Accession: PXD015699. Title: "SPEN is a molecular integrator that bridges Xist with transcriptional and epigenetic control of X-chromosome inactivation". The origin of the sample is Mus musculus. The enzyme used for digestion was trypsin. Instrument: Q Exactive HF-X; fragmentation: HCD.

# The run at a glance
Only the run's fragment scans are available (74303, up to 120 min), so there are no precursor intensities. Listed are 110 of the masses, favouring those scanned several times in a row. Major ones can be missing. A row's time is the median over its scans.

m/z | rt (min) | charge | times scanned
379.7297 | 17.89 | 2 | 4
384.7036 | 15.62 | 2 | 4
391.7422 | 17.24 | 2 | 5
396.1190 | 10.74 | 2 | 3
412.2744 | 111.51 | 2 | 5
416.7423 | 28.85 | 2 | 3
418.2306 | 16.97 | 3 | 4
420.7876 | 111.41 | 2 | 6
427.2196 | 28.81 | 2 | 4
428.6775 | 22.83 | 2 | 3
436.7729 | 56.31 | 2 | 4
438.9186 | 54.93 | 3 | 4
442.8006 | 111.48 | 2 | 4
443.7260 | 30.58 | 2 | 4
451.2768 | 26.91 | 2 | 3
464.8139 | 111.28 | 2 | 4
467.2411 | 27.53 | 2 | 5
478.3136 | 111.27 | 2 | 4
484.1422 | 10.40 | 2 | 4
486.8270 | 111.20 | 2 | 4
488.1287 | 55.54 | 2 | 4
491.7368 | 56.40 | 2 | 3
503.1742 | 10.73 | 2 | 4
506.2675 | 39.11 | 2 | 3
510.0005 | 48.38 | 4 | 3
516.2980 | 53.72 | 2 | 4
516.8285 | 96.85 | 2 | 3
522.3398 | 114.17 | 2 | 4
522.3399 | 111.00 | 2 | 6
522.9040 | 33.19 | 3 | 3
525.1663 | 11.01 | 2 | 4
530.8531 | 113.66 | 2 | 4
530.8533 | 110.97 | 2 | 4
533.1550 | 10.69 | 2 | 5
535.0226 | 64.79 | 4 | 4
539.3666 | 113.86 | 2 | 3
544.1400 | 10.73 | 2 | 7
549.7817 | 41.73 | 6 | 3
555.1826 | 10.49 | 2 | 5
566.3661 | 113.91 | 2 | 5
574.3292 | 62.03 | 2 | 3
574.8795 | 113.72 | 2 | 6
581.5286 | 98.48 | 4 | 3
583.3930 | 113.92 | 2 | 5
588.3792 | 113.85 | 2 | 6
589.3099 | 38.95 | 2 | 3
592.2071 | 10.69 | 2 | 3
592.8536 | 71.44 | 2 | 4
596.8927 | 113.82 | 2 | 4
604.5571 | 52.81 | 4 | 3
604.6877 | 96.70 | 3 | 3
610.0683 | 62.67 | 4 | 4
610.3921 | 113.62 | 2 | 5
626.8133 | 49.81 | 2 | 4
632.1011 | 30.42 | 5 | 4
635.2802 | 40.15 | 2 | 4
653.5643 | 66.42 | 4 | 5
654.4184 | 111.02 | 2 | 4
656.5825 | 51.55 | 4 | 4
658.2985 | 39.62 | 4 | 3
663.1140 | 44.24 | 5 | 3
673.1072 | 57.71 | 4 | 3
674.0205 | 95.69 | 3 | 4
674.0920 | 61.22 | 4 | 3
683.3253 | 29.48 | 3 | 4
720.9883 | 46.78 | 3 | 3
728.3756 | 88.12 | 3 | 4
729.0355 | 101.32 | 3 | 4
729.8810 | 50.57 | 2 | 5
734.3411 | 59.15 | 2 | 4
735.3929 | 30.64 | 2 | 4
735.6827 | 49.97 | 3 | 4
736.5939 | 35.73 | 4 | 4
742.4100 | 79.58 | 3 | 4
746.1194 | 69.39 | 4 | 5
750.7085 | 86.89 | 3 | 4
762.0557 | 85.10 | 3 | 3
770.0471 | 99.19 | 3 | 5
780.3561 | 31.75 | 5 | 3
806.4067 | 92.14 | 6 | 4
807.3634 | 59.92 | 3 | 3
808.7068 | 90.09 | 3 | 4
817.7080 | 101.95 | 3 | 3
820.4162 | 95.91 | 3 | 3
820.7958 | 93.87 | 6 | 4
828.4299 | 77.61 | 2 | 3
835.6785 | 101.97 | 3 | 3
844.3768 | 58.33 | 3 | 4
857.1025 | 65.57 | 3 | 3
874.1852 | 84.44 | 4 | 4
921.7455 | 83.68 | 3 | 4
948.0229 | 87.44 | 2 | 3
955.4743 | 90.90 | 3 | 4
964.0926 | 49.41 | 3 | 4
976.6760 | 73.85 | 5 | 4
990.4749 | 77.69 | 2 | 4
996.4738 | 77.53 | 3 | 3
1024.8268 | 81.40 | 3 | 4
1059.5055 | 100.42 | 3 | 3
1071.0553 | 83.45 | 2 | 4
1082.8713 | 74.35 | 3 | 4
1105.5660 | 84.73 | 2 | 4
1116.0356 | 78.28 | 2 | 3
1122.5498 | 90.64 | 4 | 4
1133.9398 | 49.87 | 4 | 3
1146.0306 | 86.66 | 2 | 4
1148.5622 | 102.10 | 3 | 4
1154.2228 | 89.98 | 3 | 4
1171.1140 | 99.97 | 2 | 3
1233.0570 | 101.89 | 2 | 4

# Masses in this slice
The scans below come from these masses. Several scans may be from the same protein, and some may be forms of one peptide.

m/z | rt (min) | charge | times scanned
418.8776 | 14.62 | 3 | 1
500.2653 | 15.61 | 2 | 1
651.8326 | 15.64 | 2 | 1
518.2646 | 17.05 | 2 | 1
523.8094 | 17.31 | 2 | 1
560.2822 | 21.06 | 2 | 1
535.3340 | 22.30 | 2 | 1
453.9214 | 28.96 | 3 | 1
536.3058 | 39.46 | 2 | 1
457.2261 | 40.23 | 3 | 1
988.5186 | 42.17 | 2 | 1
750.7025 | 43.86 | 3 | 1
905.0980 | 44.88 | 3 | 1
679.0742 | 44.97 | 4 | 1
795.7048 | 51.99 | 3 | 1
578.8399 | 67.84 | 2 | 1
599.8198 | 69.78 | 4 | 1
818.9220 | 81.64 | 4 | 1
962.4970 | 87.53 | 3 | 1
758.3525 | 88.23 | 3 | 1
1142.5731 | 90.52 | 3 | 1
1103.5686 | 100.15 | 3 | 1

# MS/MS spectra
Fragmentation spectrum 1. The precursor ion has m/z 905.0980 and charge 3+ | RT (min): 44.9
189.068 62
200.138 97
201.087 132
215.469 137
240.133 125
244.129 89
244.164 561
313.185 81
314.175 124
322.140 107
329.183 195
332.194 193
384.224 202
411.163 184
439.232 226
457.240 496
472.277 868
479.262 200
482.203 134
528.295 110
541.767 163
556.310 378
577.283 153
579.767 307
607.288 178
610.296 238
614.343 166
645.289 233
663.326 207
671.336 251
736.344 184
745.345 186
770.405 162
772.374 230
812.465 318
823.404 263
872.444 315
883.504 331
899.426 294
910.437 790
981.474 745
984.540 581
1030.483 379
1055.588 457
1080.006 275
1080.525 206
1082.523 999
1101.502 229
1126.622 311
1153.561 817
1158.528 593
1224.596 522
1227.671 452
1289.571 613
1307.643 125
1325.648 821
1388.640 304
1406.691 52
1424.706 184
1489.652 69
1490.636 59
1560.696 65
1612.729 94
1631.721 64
Proposed peptide: AEKQVDTEEAGMVTAATASNVKAS[+79.9663]PK (confidence 0.98)
Protein: PC4 and SFRS1-interacting protein (Psip1, Q99JF8)
What each peak is: internal-GM = 189.068, internal-KA = 200.138, b2 = 201.087, internal-TAA = 244.129, y2 = 244.164, y3-H3PO4 = 313.185, b3 = 329.183, y4-H3PO4 = 384.224, y3 = 411.163, b4-H2O = 439.232, b4 = 457.240, y4 = 482.203, y11-H3PO4(2+) = 528.295, y10(2+) = 541.767, b5 = 556.310, y11(2+) = 577.283, b11(2+) = 579.767, y5 = 610.296, y13-H3PO4(2+) = 614.343, b12(2+) = 645.289, y13(2+) = 663.326, b6 = 671.336, b14-H2O(2+) = 736.344, b14(2+) = 745.345, b7 = 772.374, y8-H3PO4 = 812.465, y7 = 823.404, parent-H3PO4(3+) = 872.444, y9-H3PO4 = 883.504, parent-NH3(3+) = 899.426, y8 = 910.437, y9 = 981.474, y10-H3PO4 = 984.540, y11-H3PO4 = 1055.588, y10 = 1082.523, b10 = 1101.502, y12-H3PO4 = 1126.622, y11 = 1153.561, b11 = 1158.528, y12 = 1224.596, y13-H3PO4 = 1227.671, b12 = 1289.571, y13-H2O = 1307.643, y13 = 1325.648, b13 = 1388.640, y14-H2O = 1406.691, y14 = 1424.706

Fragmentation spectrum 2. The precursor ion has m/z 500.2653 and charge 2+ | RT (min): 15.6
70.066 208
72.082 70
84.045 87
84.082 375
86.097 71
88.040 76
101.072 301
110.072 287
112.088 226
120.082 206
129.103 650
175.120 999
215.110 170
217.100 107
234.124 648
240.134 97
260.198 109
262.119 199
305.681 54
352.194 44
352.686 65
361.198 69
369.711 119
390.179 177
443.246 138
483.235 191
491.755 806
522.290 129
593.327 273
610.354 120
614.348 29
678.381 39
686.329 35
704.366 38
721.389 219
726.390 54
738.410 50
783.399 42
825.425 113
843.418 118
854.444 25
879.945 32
Proposed peptide: NFQAAHRR (confidence 0.95)
Protein: PC4 and SFRS1-interacting protein (Psip1, Q99JF8)
What each peak is: imm Q-NH3 = 84.045, imm Q = 101.072, imm H = 110.072, imm R-NH3 = 112.088, imm F = 120.082, y1 = 175.120, a2 = 234.124, b2 = 262.119, y5(2+) = 305.681, y6-NH3(2+) = 361.198, y6(2+) = 369.711, b3 = 390.179, y7(2+) = 443.246, parent-NH3(2+) = 491.755, y4-NH3 = 522.290, y5-NH3 = 593.327, y5 = 610.354, y6-NH3 = 721.389, y6 = 738.410

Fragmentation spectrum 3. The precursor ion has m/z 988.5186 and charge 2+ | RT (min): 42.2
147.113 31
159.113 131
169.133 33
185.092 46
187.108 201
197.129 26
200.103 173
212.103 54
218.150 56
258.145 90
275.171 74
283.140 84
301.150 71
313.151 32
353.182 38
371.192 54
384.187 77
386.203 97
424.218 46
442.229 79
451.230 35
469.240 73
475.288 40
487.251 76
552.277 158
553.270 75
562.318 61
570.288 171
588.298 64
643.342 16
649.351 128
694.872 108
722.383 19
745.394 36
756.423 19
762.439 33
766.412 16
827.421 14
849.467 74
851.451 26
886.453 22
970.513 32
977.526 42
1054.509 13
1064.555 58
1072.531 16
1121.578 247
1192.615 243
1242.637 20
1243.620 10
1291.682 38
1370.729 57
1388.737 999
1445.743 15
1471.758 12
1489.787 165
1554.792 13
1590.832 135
Proposed peptide: SVAQTTPVAGSQSLSSGTVAK (confidence 0.75)
What each peak is: y1 = 147.113, a2 = 159.113, internal-PV-CO = 169.133, b2 = 187.108, internal-PV = 197.129, internal-AQ = 200.103, y2 = 218.150, b3 = 258.145, internal-AQT-H2O = 283.140, internal-AQT = 301.150, b4 = 386.203, b5-H2O = 469.240, y5 = 475.288, b5 = 487.251, y6 = 562.318, b6-H2O = 570.288, b6 = 588.298, y7 = 649.351, y15(2+) = 694.872, y16(2+) = 745.394, y8 = 762.439, b8-H2O = 766.412, y9 = 849.467, y10 = 977.526, y11 = 1064.555, y12 = 1121.578, y13 = 1192.615, y14 = 1291.682, y15-H2O = 1370.729, y15 = 1388.737, y16 = 1489.787, y17 = 1590.832

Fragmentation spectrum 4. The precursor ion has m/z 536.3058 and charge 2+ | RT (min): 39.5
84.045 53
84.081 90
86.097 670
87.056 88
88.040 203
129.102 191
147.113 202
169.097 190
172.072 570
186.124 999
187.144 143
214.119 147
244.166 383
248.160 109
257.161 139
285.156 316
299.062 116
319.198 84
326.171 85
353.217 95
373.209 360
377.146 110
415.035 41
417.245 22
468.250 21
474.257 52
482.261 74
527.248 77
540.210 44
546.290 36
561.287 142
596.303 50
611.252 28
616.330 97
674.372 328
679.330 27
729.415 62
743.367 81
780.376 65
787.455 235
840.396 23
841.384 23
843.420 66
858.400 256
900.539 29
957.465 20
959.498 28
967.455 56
Proposed peptide: GNIIISTPEK (confidence 0.99)
Protein: U5 small nuclear ribonucleoprotein 200 kDa helicase (Snrnp200, Q6P4T2)
What each peak is: imm E-H2O = 84.045, imm K-NH3 = 84.081, imm L/I = 86.097, imm N = 87.056, y1-H2O = 129.102, y1 = 147.113, b2 = 172.072, a3 = 257.161, b3 = 285.156, y3 = 373.209, y4 = 474.257, y5 = 561.287, y6 = 674.372, y7 = 787.455, y8 = 900.539
Probable co-eluting peptide: NVDFNYATK/2 at m/z 536.26, with b2 = 214.119, y2 = 248.160, y3 = 319.198, y4 = 482.261, y5 = 596.303, y6 = 743.367, y7 = 858.400, y8 = 957.465

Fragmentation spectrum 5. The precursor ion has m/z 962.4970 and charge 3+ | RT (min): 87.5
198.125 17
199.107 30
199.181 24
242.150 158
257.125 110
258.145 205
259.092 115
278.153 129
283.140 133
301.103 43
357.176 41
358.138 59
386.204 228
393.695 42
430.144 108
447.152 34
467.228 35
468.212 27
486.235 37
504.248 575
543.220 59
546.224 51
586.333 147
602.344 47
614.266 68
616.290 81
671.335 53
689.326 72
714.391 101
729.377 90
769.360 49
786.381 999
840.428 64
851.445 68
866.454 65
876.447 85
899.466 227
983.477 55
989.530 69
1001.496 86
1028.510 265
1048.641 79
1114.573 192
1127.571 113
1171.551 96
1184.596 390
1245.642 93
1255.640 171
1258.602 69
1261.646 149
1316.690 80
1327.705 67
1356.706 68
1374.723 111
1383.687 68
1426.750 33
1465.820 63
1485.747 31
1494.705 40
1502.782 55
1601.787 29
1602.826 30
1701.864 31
Proposed peptide: SGIQPSTTTQLFLQQAGVELPGQPEMK (confidence 0.99)
Protein: Ras-responsive element-binding protein 1 (Rreb1, Q3UH06)
What each peak is: internal-IQ = 242.150, internal-QQ = 257.125, b3 = 258.145, y2 = 278.153, internal-PGQ = 283.140, internal-AGVE = 357.176, b4 = 386.204, y7(2+) = 393.695, y4-H2O = 486.235, y4 = 504.248, internal-PSTTTQ = 616.290, b7 = 671.335, y6 = 689.326, y7-NH3 = 769.360, y7 = 786.381, y8 = 899.466, b10-H2O = 983.477, b10 = 1001.496, y9 = 1028.510, b11 = 1114.573, y10 = 1127.571, y11 = 1184.596, y12 = 1255.640, b12 = 1261.646, b13-H2O = 1356.706, b13 = 1374.723, y13 = 1383.687, b14-NH3 = 1485.747, b14 = 1502.782, b16 = 1701.864

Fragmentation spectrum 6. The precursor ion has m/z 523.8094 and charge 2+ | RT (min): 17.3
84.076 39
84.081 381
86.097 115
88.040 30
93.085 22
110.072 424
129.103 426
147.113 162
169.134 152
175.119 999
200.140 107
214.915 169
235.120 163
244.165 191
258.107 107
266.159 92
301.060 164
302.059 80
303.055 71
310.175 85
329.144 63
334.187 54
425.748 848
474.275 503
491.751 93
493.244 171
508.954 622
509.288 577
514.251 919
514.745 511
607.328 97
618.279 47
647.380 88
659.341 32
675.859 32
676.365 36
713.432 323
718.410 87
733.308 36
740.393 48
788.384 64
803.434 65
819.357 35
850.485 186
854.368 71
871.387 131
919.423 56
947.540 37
Proposed peptide: VPHKLNNPK (confidence 0.98)
Protein: U5 small nuclear ribonucleoprotein 200 kDa helicase (Snrnp200, Q6P4T2)
What each peak is: imm K-NH3 = 84.081, imm L/I = 86.097, imm H = 110.072, y1-H2O = 129.103, y1 = 147.113, a2 = 169.134, y2 = 244.165, b3 = 334.187, y7(2+) = 425.748, y8(2+) = 474.275, y6 = 713.432, y7 = 850.485, y8 = 947.540

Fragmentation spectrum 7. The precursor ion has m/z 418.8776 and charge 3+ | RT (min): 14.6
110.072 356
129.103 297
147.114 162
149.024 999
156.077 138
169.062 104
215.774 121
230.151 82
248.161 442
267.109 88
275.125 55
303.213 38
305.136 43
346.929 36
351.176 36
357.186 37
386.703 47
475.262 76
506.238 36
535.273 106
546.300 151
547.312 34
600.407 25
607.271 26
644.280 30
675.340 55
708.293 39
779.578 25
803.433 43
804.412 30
Proposed peptide: GQHEKEAGDRK (confidence 0.99)
Protein: PC4 and SFRS1-interacting protein (Psip1, Q99JF8)
What each peak is: imm H = 110.072, y1-H2O = 129.103, y1 = 147.114, b2-NH3 = 169.062, y2 = 303.213, b3-H2O = 305.136, y9(3+) = 357.186, y4 = 475.262, y9(2+) = 535.273, y5 = 546.300, y6 = 675.340, y7 = 803.433

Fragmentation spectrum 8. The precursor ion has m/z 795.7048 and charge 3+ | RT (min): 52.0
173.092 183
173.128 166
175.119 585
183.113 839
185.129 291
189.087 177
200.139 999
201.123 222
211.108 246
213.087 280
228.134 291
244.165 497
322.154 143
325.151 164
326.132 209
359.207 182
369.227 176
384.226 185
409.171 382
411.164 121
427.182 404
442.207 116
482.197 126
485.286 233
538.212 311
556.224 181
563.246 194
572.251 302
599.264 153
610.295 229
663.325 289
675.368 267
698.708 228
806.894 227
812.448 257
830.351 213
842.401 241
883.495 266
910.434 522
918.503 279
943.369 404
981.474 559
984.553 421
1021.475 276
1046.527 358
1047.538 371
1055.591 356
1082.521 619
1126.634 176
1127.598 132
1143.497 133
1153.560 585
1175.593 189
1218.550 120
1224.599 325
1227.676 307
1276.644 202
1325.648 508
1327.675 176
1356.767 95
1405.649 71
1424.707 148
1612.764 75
Compared with scan 1, the neutral mass is about 328.18 Da lighter. The peaks in common include scan 1's y8, y9, y10, y11, y12, y13, y13(2+) and y14. Moved by the same mass: scan 1's b5 to 228.134 (b2 here), b11 to 830.351 (b8 here).
Proposed peptide: QVDTEEAGMVTAATASNVKAS[+79.9663]PK (confidence 0.98)
Protein: PC4 and SFRS1-interacting protein (Psip1, Q99JF8)
What each peak is: internal-TA = 173.092, internal-VT-CO = 173.128, internal-VT-H2O = 183.113, a2 = 200.139, internal-VT = 201.123, b2-NH3 = 211.108, b2 = 228.134, y2 = 244.165, b3-H2O = 325.151, b3-NH3 = 326.132, y4-H3PO4 = 384.226, y3 = 411.164, b4-NH3 = 427.182, y4 = 482.197, b5-NH3 = 556.224, y5 = 610.295, y13(2+) = 663.325, y16(2+) = 806.894, b8 = 830.351, y17(2+) = 842.401, y9-H3PO4 = 883.495, y8 = 910.434, y9 = 981.474, y10-H3PO4 = 984.553, y11-H3PO4 = 1055.591, y10 = 1082.521, b11-H2O = 1143.497, y11 = 1153.560, y12 = 1224.599, y13-H3PO4 = 1227.676, y13 = 1325.648, y14 = 1424.707, y16 = 1612.764

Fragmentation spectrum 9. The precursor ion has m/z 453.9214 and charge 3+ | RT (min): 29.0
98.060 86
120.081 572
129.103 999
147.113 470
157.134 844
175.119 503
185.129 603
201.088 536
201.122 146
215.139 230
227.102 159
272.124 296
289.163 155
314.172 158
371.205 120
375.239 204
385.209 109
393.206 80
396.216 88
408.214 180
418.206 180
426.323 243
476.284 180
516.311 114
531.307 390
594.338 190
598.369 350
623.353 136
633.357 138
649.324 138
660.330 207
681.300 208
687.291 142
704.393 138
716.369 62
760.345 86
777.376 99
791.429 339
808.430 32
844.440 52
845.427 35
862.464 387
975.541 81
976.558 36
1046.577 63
Proposed peptide: LAEALASATEKQK (confidence 0.99)
Protein: Tudor-interacting repair regulator protein (Nudt16l1, Q8VHN8)
What each peak is: y1-H2O = 129.103, y1 = 147.113, a2 = 157.134, b2 = 185.129, internal-AEA = 272.124, b3 = 314.172, b4 = 385.209, y7(2+) = 396.216, y5 = 633.357, y6 = 704.393, y7 = 791.429, y8 = 862.464, y9 = 975.541, y10 = 1046.577

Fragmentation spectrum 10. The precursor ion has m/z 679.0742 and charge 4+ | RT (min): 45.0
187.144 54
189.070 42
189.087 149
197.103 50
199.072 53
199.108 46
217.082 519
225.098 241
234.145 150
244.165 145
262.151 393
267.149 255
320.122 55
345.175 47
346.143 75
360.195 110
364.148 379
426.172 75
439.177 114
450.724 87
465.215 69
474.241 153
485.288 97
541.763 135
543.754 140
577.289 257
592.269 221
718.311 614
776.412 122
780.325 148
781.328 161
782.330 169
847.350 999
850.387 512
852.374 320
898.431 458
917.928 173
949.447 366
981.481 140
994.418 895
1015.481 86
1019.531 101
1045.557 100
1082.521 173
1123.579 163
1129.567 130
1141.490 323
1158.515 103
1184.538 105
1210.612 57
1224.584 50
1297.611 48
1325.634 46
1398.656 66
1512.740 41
The same neutral mass as scan 1, in a different charge state and at about the same time. The peaks in common include that scan's b11, y2, y9, y10, y10(2+), y11(2+), y12 and y13.
Proposed peptide: AEKQVDTEEAGMVTAATASNVKAS[+79.9663]PK (confidence 0.60); AEKQVDTEEAGMVTAATAS[+79.9663]NVKASPK (confidence 0.10)
Protein: PC4 and SFRS1-interacting protein (Psip1, Q99JF8), if the peptide is right
What each peak is (first sequence): y2 = 244.165, y10(2+) = 541.763, y11(2+) = 577.289, y18-NH3(2+) = 898.431, y9 = 981.481, y10 = 1082.521, b11-NH3 = 1141.490, b11 = 1158.515, y23-NH3(2+) = 1184.538, y12 = 1224.584, y13 = 1325.634

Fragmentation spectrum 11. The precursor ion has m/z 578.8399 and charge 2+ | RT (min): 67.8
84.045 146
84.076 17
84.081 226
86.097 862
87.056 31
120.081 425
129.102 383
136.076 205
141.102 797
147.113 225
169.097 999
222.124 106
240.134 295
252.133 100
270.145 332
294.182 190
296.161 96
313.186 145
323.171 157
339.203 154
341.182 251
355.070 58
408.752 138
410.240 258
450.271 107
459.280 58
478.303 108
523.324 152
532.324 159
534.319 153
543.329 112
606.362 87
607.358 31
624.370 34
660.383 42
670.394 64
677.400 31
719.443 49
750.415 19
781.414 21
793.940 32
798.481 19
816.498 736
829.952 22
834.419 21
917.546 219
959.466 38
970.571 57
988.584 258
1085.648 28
Proposed peptide: APATPLQAIFK (confidence 0.99)
Protein: Ras-responsive element-binding protein 1 (Rreb1, Q3UH06)
What each peak is: imm Q-NH3 = 84.045, imm K-NH3 = 84.081, imm L/I = 86.097, imm F = 120.081, y1-H2O = 129.102, a2 = 141.102, y1 = 147.113, b2 = 169.097, b3-H2O = 222.124, b3 = 240.134, internal-PAT-H2O = 252.133, internal-PAT = 270.145, y2 = 294.182, a4 = 313.186, b4-H2O = 323.171, internal-PLQ = 339.203, b4 = 341.182, y7(2+) = 408.752, internal-PLQA = 410.240, y8-H2O(2+) = 450.271, y8(2+) = 459.280, y4 = 478.303, internal-PLQAI = 523.324, y10-H2O(2+) = 534.319, y5 = 606.362, internal-PLQAIF = 670.394, y6 = 719.443, b8 = 750.415, y7 = 816.498, y8 = 917.546, y9-H2O = 970.571, y9 = 988.584

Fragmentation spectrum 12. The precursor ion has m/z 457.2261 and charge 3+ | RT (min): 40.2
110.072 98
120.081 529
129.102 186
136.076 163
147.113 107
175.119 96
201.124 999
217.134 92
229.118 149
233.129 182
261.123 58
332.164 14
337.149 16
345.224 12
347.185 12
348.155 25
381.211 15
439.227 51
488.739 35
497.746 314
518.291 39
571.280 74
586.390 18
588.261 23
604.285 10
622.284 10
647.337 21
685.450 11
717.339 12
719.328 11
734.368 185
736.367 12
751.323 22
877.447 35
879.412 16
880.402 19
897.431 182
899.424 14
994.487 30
Proposed peptide: DIFPYSENKEK (confidence 0.99)
Protein: PC4 and SFRS1-interacting protein (Psip1, Q99JF8)
What each peak is: imm F = 120.081, y1-H2O = 129.102, imm Y = 136.076, y1 = 147.113, a2 = 201.124, b2 = 229.118, internal-PY-CO = 233.129, internal-PY = 261.123, y8(3+) = 332.164, internal-PYS = 348.155, y8-H2O(2+) = 488.739, y8(2+) = 497.746, y4 = 518.291, y9(2+) = 571.280, y5 = 647.337, y6-NH3 = 717.339, y6 = 734.368, y7-NH3 = 880.402, y7 = 897.431, y8 = 994.487

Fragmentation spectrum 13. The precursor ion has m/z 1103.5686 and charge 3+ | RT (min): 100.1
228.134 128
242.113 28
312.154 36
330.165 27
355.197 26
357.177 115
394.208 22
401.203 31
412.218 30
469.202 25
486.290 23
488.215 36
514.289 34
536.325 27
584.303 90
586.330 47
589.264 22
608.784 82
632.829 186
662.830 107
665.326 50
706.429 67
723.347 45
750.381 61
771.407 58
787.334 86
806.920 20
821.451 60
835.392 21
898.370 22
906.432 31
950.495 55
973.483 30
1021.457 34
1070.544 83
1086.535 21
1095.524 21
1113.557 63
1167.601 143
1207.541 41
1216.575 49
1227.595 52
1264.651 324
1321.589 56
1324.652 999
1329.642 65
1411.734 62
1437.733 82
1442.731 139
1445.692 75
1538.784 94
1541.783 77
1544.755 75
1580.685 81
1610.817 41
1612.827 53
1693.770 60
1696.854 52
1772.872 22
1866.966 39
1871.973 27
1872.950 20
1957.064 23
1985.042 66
Proposed peptide: NIEMTQEDVRLIGLSATLPNYEDVATFLR (confidence 0.99)
Protein: U5 small nuclear ribonucleoprotein 200 kDa helicase (Snrnp200, Q6P4T2)
What each peak is: b2 = 228.134, b3 = 357.177, b4 = 488.215, y4 = 536.325, b5 = 589.264, b10(2+) = 608.784, y11(2+) = 662.830, b11(2+) = 665.326, y6 = 706.429, b13(2+) = 750.381, b14(2+) = 806.920, y7 = 821.451, y8 = 950.495, y9 = 1113.557, b10 = 1216.575, y10 = 1227.595, y11 = 1324.652, b11 = 1329.642, y12 = 1437.733, b12 = 1442.731, y13 = 1538.784, b14 = 1612.827, y15 = 1696.854, y17 = 1866.966, b18 = 1985.042
Probable co-eluting peptide: VAYAQIDWHDFVVVETVDFQPNEQGNFPPPTTPEELGAR/4 at m/z 1104.03, with y10 = 1070.544, y11 = 1167.601, y12 = 1264.651, b12 = 1445.692, b13 = 1544.755, b15 = 1772.872

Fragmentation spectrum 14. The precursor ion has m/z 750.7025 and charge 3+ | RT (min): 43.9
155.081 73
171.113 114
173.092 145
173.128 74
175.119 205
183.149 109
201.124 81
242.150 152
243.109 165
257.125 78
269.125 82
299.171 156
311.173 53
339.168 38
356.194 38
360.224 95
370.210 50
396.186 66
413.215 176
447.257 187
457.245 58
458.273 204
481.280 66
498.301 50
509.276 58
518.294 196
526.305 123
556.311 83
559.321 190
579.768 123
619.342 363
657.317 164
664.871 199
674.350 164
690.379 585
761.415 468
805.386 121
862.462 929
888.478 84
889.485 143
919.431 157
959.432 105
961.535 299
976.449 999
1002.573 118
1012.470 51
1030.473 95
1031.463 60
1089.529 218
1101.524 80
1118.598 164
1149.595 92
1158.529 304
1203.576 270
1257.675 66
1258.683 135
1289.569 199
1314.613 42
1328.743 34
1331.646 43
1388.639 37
Relative to scan 1, the neutral mass is about 463.19 Da lighter. The peaks in common include that scan's b4, b5, b11, b11(2+), b12 and b13. Shifted by that mass: that scan's y7 to 360.224 (y3 here), y8 to 447.257 (y4 here), y9 to 518.294 (y5 here), y10 to 619.342 (y6 here), y11 to 690.379 (y7 here).
Proposed peptide: AEKQVDTEEAGMVTAATASNVK (confidence 0.99)
Protein: PC4 and SFRS1-interacting protein (Psip1, Q99JF8)
What each peak is: a2 = 173.092, internal-VT-CO = 173.128, internal-VT = 201.124, b3-H2O = 311.173, y3 = 360.224, y4 = 447.257, b4 = 457.245, y5 = 518.294, b5 = 556.311, b11(2+) = 579.768, y6 = 619.342, y7 = 690.379, y8 = 761.415, y9 = 862.462, y10 = 961.535, b9 = 1030.473, y12 = 1149.595, b11 = 1158.529, b12 = 1289.569, b13 = 1388.639

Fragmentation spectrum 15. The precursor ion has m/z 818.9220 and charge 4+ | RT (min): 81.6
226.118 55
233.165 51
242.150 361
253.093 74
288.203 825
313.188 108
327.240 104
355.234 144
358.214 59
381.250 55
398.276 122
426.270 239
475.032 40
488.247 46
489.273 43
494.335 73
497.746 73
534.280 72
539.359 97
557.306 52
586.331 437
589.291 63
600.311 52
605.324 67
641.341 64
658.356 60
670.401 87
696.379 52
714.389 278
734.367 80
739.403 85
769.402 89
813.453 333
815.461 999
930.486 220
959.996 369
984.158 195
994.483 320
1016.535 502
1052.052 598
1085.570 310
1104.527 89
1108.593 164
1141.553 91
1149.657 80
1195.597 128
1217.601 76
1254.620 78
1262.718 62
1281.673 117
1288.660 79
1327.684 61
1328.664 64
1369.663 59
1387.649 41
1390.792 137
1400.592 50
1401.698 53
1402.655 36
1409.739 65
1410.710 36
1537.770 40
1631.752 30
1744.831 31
Compared with scan 12, this peptide measures about 1903.00 Da heavier. Shared peaks include scan 12's y6, y8 and y8(2+).
Proposed peptide: LPIFFFGTHETAFLGPKDIFPYSENKEK (confidence 0.60)
Protein: PC4 and SFRS1-interacting protein (Psip1, Q99JF8), if the peptide is right
What each peak is: y8(2+) = 497.746, y6 = 734.367, y8 = 994.483, y9 = 1141.553, y21-NH3(2+) = 1217.601, y11 = 1369.663, y24(2+) = 1401.698
Probable co-eluting peptide: AGLLALMLHQTIQHDPLTTDLR/3 at m/z 819.78, with b3 = 242.150, y2 = 288.203, b4 = 355.234, b5 = 426.270, b6 = 539.359, y5 = 605.324, y7 = 815.461, y8 = 930.486, b13 = 1390.792, y12 = 1409.739

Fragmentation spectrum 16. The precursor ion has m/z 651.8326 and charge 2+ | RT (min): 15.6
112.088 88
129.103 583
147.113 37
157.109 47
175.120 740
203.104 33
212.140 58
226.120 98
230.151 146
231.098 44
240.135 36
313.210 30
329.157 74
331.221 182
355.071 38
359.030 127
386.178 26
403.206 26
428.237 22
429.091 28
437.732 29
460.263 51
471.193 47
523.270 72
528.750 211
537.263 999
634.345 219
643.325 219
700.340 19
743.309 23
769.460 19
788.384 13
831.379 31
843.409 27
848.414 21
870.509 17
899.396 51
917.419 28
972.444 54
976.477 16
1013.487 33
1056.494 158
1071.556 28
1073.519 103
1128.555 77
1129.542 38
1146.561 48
Proposed peptide: TKPQMQEERR (confidence 0.99)
Protein: U5 small nuclear ribonucleoprotein 200 kDa helicase (Snrnp200, Q6P4T2)
What each peak is: imm R-NH3 = 112.088, y1-H2O = 157.109, y1 = 175.120, b2-H2O = 212.140, internal-PQ = 226.120, b2 = 230.151, y2-H2O = 313.210, y2 = 331.221, y3 = 460.263, y8-NH3(2+) = 528.750, y8(2+) = 537.263, parent-NH3(2+) = 643.325, y5-NH3 = 700.340, internal-PQMQEE = 743.309, y6-NH3 = 831.379, b7 = 843.409, y6 = 848.414, b8 = 972.444, y7 = 976.477, y8-NH3 = 1056.494, y8 = 1073.519, b9 = 1128.555

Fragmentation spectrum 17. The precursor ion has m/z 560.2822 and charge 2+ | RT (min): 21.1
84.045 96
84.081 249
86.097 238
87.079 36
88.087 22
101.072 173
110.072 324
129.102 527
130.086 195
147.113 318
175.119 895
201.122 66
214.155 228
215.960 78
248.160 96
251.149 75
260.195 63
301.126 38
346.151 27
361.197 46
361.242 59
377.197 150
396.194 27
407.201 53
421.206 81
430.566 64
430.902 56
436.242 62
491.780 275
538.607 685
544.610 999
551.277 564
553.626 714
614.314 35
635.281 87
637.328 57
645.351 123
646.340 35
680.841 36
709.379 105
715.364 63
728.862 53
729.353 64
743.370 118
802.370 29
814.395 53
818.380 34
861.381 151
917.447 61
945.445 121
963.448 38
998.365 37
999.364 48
Proposed peptide: QISREEAMR (confidence 0.99)
Protein: Tudor-interacting repair regulator protein (Nudt16l1, Q8VHN8)
What each peak is: imm E-H2O = 84.045, imm L/I = 86.097, a1 = 101.072, y1 = 175.119, a2 = 214.155, y3 = 377.197, y6(2+) = 396.194, parent-H2O(2+) = 551.277, y5 = 635.281, b6 = 743.370, b7 = 814.395, y7-NH3 = 861.381, a8 = 917.447, b8 = 945.445

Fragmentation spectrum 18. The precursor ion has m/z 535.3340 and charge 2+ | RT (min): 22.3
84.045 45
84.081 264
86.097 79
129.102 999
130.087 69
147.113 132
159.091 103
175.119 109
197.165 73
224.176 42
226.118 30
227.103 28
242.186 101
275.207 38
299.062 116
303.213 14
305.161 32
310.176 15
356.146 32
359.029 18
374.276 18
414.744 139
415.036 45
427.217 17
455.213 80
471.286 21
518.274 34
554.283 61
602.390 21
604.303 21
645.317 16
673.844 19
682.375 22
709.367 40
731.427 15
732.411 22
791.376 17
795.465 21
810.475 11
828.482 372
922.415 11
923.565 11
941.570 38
Proposed peptide: KLPEEVVKK (confidence 0.99)
Protein: U5 small nuclear ribonucleoprotein 200 kDa helicase (Snrnp200, Q6P4T2)
What each peak is: imm E-H2O = 84.045, imm K-NH3 = 84.081, imm L/I = 86.097, y1-H2O = 129.102, y1-NH3 = 130.087, y1 = 147.113, b2-H2O = 224.176, b2 = 242.186, y2 = 275.207, internal-PEE = 356.146, y3 = 374.276, y7(2+) = 414.744, internal-PEEV = 455.213, y8(2+) = 471.286, internal-PEEVV = 554.283, y5 = 602.390, internal-PEEVVK = 682.375, y6 = 731.427, b7 = 795.465, y7-H2O = 810.475, y7 = 828.482, b8 = 923.565, y8 = 941.570

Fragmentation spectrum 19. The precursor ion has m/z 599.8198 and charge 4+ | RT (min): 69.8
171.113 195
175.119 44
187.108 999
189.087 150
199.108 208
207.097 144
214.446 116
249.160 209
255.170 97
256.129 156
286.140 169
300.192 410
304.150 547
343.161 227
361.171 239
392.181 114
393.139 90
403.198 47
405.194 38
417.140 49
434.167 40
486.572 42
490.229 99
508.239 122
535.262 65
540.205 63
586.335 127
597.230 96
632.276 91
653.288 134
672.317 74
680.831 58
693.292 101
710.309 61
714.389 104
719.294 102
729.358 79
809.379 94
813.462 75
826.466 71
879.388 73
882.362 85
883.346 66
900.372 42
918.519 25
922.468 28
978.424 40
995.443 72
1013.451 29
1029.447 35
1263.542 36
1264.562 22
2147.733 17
Proposed peptide: NLELKDLLPYGFAIHHAGMTR (confidence 0.90)
Protein: U5 small nuclear ribonucleoprotein 200 kDa helicase (Snrnp200, Q6P4T2)
What each peak is: y1 = 175.119, y7(2+) = 405.194, y13(3+) = 486.572, y5 = 535.262, y6 = 672.317, y12(2+) = 680.831, y13(2+) = 729.358, y7 = 809.379, b7 = 826.466, y8 = 922.468
Probable co-eluting peptide: SVLYDNFGPTS/2 at m/z 600.28, with b2 = 187.108, y2 = 207.097, b3 = 300.192, y3 = 304.150, y4 = 361.171, y5 = 508.239, y8 = 900.372, y9 = 1013.451

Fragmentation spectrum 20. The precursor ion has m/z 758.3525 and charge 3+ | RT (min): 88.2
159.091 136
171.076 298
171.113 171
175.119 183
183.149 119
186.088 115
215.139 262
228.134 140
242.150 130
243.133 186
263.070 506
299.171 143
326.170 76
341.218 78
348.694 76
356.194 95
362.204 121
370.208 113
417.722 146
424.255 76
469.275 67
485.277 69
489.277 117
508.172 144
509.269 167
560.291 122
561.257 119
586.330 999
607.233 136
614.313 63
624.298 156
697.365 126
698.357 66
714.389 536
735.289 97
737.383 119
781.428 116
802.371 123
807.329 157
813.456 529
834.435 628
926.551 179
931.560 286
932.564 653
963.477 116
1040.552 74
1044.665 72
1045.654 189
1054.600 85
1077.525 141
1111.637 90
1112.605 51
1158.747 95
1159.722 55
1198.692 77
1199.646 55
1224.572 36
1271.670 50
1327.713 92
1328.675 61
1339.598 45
Proposed peptide: LEPASSFAMDFNEPLDFSQK (confidence 0.99)
Protein: Ras-responsive element-binding protein 1 (Rreb1, Q3UH06)
What each peak is: a2 = 215.139, b2 = 243.133, internal-PLD = 326.170, y3 = 362.204, y7(2+) = 417.722, y4 = 509.269, y5 = 624.298, y6 = 737.383, y7 = 834.435, y8 = 963.477, y9 = 1077.525, y10 = 1224.572, y11 = 1339.598
Probable co-eluting peptide: VAGQLLPLAYNLLK/2 at m/z 756.96, with b2 = 171.113, b3 = 228.134, b4 = 356.194, b5 = 469.275, y8 = 931.560

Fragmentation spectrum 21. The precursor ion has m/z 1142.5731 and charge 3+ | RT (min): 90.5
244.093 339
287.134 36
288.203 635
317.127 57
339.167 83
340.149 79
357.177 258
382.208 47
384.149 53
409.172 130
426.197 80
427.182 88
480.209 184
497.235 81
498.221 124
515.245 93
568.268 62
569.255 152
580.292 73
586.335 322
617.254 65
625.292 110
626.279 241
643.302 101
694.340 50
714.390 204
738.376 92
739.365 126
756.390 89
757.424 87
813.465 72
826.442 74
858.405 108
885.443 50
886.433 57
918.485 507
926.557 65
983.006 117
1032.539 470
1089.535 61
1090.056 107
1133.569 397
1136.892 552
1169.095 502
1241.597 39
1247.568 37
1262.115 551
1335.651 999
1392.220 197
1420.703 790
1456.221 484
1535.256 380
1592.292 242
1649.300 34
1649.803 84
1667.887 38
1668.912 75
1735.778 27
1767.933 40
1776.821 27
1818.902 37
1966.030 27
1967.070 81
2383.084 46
Proposed peptide: QDLSAAGIFWASDVEPSPLNLSSGPEPTRDIR (confidence 0.99)
Protein: Widely-interspaced zinc finger motifs (Wiz, F6ZBR8)
What each peak is: b2 = 244.093, internal-SAAG = 287.134, y2 = 288.203, b3-H2O = 339.167, b3-NH3 = 340.149, b3 = 357.177, b4-H2O = 426.197, b4-NH3 = 427.182, b5-H2O = 497.235, b5-NH3 = 498.221, b5 = 515.245, b6-H2O = 568.268, b6-NH3 = 569.255, b7-H2O = 625.292, b7-NH3 = 626.279, b7 = 643.302, b8-H2O = 738.376, b8-NH3 = 739.365, b8 = 756.390, y6 = 757.424, y15(2+) = 826.442, b9-H2O = 885.443, b9-NH3 = 886.433, y17(2+) = 918.485, y18(2+) = 983.006, y19(2+) = 1032.539, b10 = 1089.535, y20(2+) = 1090.056, y21(2+) = 1133.569, parent-NH3(3+) = 1136.892, y22(2+) = 1169.095, y23(2+) = 1262.115, y24(2+) = 1335.651, y25(2+) = 1392.220, y26(2+) = 1420.703, y27(2+) = 1456.221, y29(2+) = 1535.256, y31(2+) = 1649.300, y31(2+)+i = 1649.803

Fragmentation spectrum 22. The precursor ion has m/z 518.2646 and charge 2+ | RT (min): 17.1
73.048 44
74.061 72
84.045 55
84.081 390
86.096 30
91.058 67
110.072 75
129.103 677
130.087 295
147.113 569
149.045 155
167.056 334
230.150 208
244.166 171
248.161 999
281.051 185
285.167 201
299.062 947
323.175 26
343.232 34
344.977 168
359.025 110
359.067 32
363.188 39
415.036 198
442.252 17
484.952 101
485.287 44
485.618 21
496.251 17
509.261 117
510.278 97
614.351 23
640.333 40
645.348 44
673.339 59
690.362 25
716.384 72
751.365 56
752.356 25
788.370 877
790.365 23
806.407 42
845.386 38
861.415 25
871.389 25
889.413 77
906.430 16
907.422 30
Proposed peptide: AGRPQYDTK (confidence 0.99)
Protein: U5 small nuclear ribonucleoprotein 200 kDa helicase (Snrnp200, Q6P4T2)
What each peak is: imm T = 74.061, imm Q-NH3 = 84.045, imm K-NH3 = 84.081, y1-H2O = 129.103, y1-NH3 = 130.087, y1 = 147.113, y2-H2O = 230.150, y2 = 248.161, b3 = 285.167, y3 = 363.188, parent-H2O(2+) = 509.261, b5 = 510.278, a6 = 645.348, b6 = 673.339, y6 = 751.365, b7 = 788.370, b8 = 889.413

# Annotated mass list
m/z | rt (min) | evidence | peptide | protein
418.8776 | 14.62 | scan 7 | GQHEKEAGDRK | Psip1
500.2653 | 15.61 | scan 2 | NFQAAHRR | Psip1
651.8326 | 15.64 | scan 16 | TKPQMQEERR | Snrnp200
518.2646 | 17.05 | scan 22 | AGRPQYDTK | Snrnp200
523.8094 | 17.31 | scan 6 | VPHKLNNPK | Snrnp200
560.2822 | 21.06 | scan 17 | QISREEAMR | Nudt16l1
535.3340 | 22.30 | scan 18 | KLPEEVVKK | Snrnp200
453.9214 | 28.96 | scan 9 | LAEALASATEKQK | Nudt16l1
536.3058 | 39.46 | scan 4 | GNIIISTPEK | Snrnp200
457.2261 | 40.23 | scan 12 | DIFPYSENKEK | Psip1
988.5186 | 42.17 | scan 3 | SVAQTTPVAGSQSLSSGTVAK (uncertain) | -
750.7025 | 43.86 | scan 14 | AEKQVDTEEAGMVTAATASNVK | Psip1
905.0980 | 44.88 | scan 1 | AEKQVDTEEAGMVTAATASNVKAS[+79.9663]PK | Psip1
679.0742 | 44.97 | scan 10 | AEKQVDTEEAGMVTAATASNVKAS[+79.9663]PK (uncertain) | Psip1, if the peptide is right
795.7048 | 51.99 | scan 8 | QVDTEEAGMVTAATASNVKAS[+79.9663]PK | Psip1
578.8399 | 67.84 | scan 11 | APATPLQAIFK | Rreb1
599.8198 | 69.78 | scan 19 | NLELKDLLPYGFAIHHAGMTR | Snrnp200
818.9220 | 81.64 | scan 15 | LPIFFFGTHETAFLGPKDIFPYSENKEK (uncertain) | Psip1, if the peptide is right
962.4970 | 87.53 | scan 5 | SGIQPSTTTQLFLQQAGVELPGQPEMK | Rreb1
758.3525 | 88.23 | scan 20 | LEPASSFAMDFNEPLDFSQK | Rreb1
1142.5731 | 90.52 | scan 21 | QDLSAAGIFWASDVEPSPLNLSSGPEPTRDIR | Wiz
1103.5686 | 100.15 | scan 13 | NIEMTQEDVRLIGLSATLPNYEDVATFLR | Snrnp200

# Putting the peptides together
- Scans 1, 2, 7, 8, 12 and 14: 6 peptides of PC4 and SFRS1-interacting protein (Psip1, Q99JF8). These scans cover residues 57-67, 153-178, 291-298 and 303-313 of its 528 residues. Scans 10 and 15 may belong here too.
- Scans 4, 6, 13, 16, 18, 19 and 22: 7 peptides of U5 small nuclear ribonucleoprotein 200 kDa helicase (Snrnp200, Q6P4T2). These scans cover residues 59-68, 638-666, 771-791, 856-864, 1134-1142, 1422-1431 and 1875-1883 of its 2136 residues.
- Scans 5, 11 and 20: 3 peptides of Ras-responsive element-binding protein 1 (Rreb1, Q3UH06). These scans cover residues 490-500, 565-591 and 884-903 of its 1700 residues.
- Scans 9 and 17: 2 peptides of Tudor-interacting repair regulator protein (Nudt16l1, Q8VHN8). These scans cover residues 11-19 and 188-200 of its 211 residues.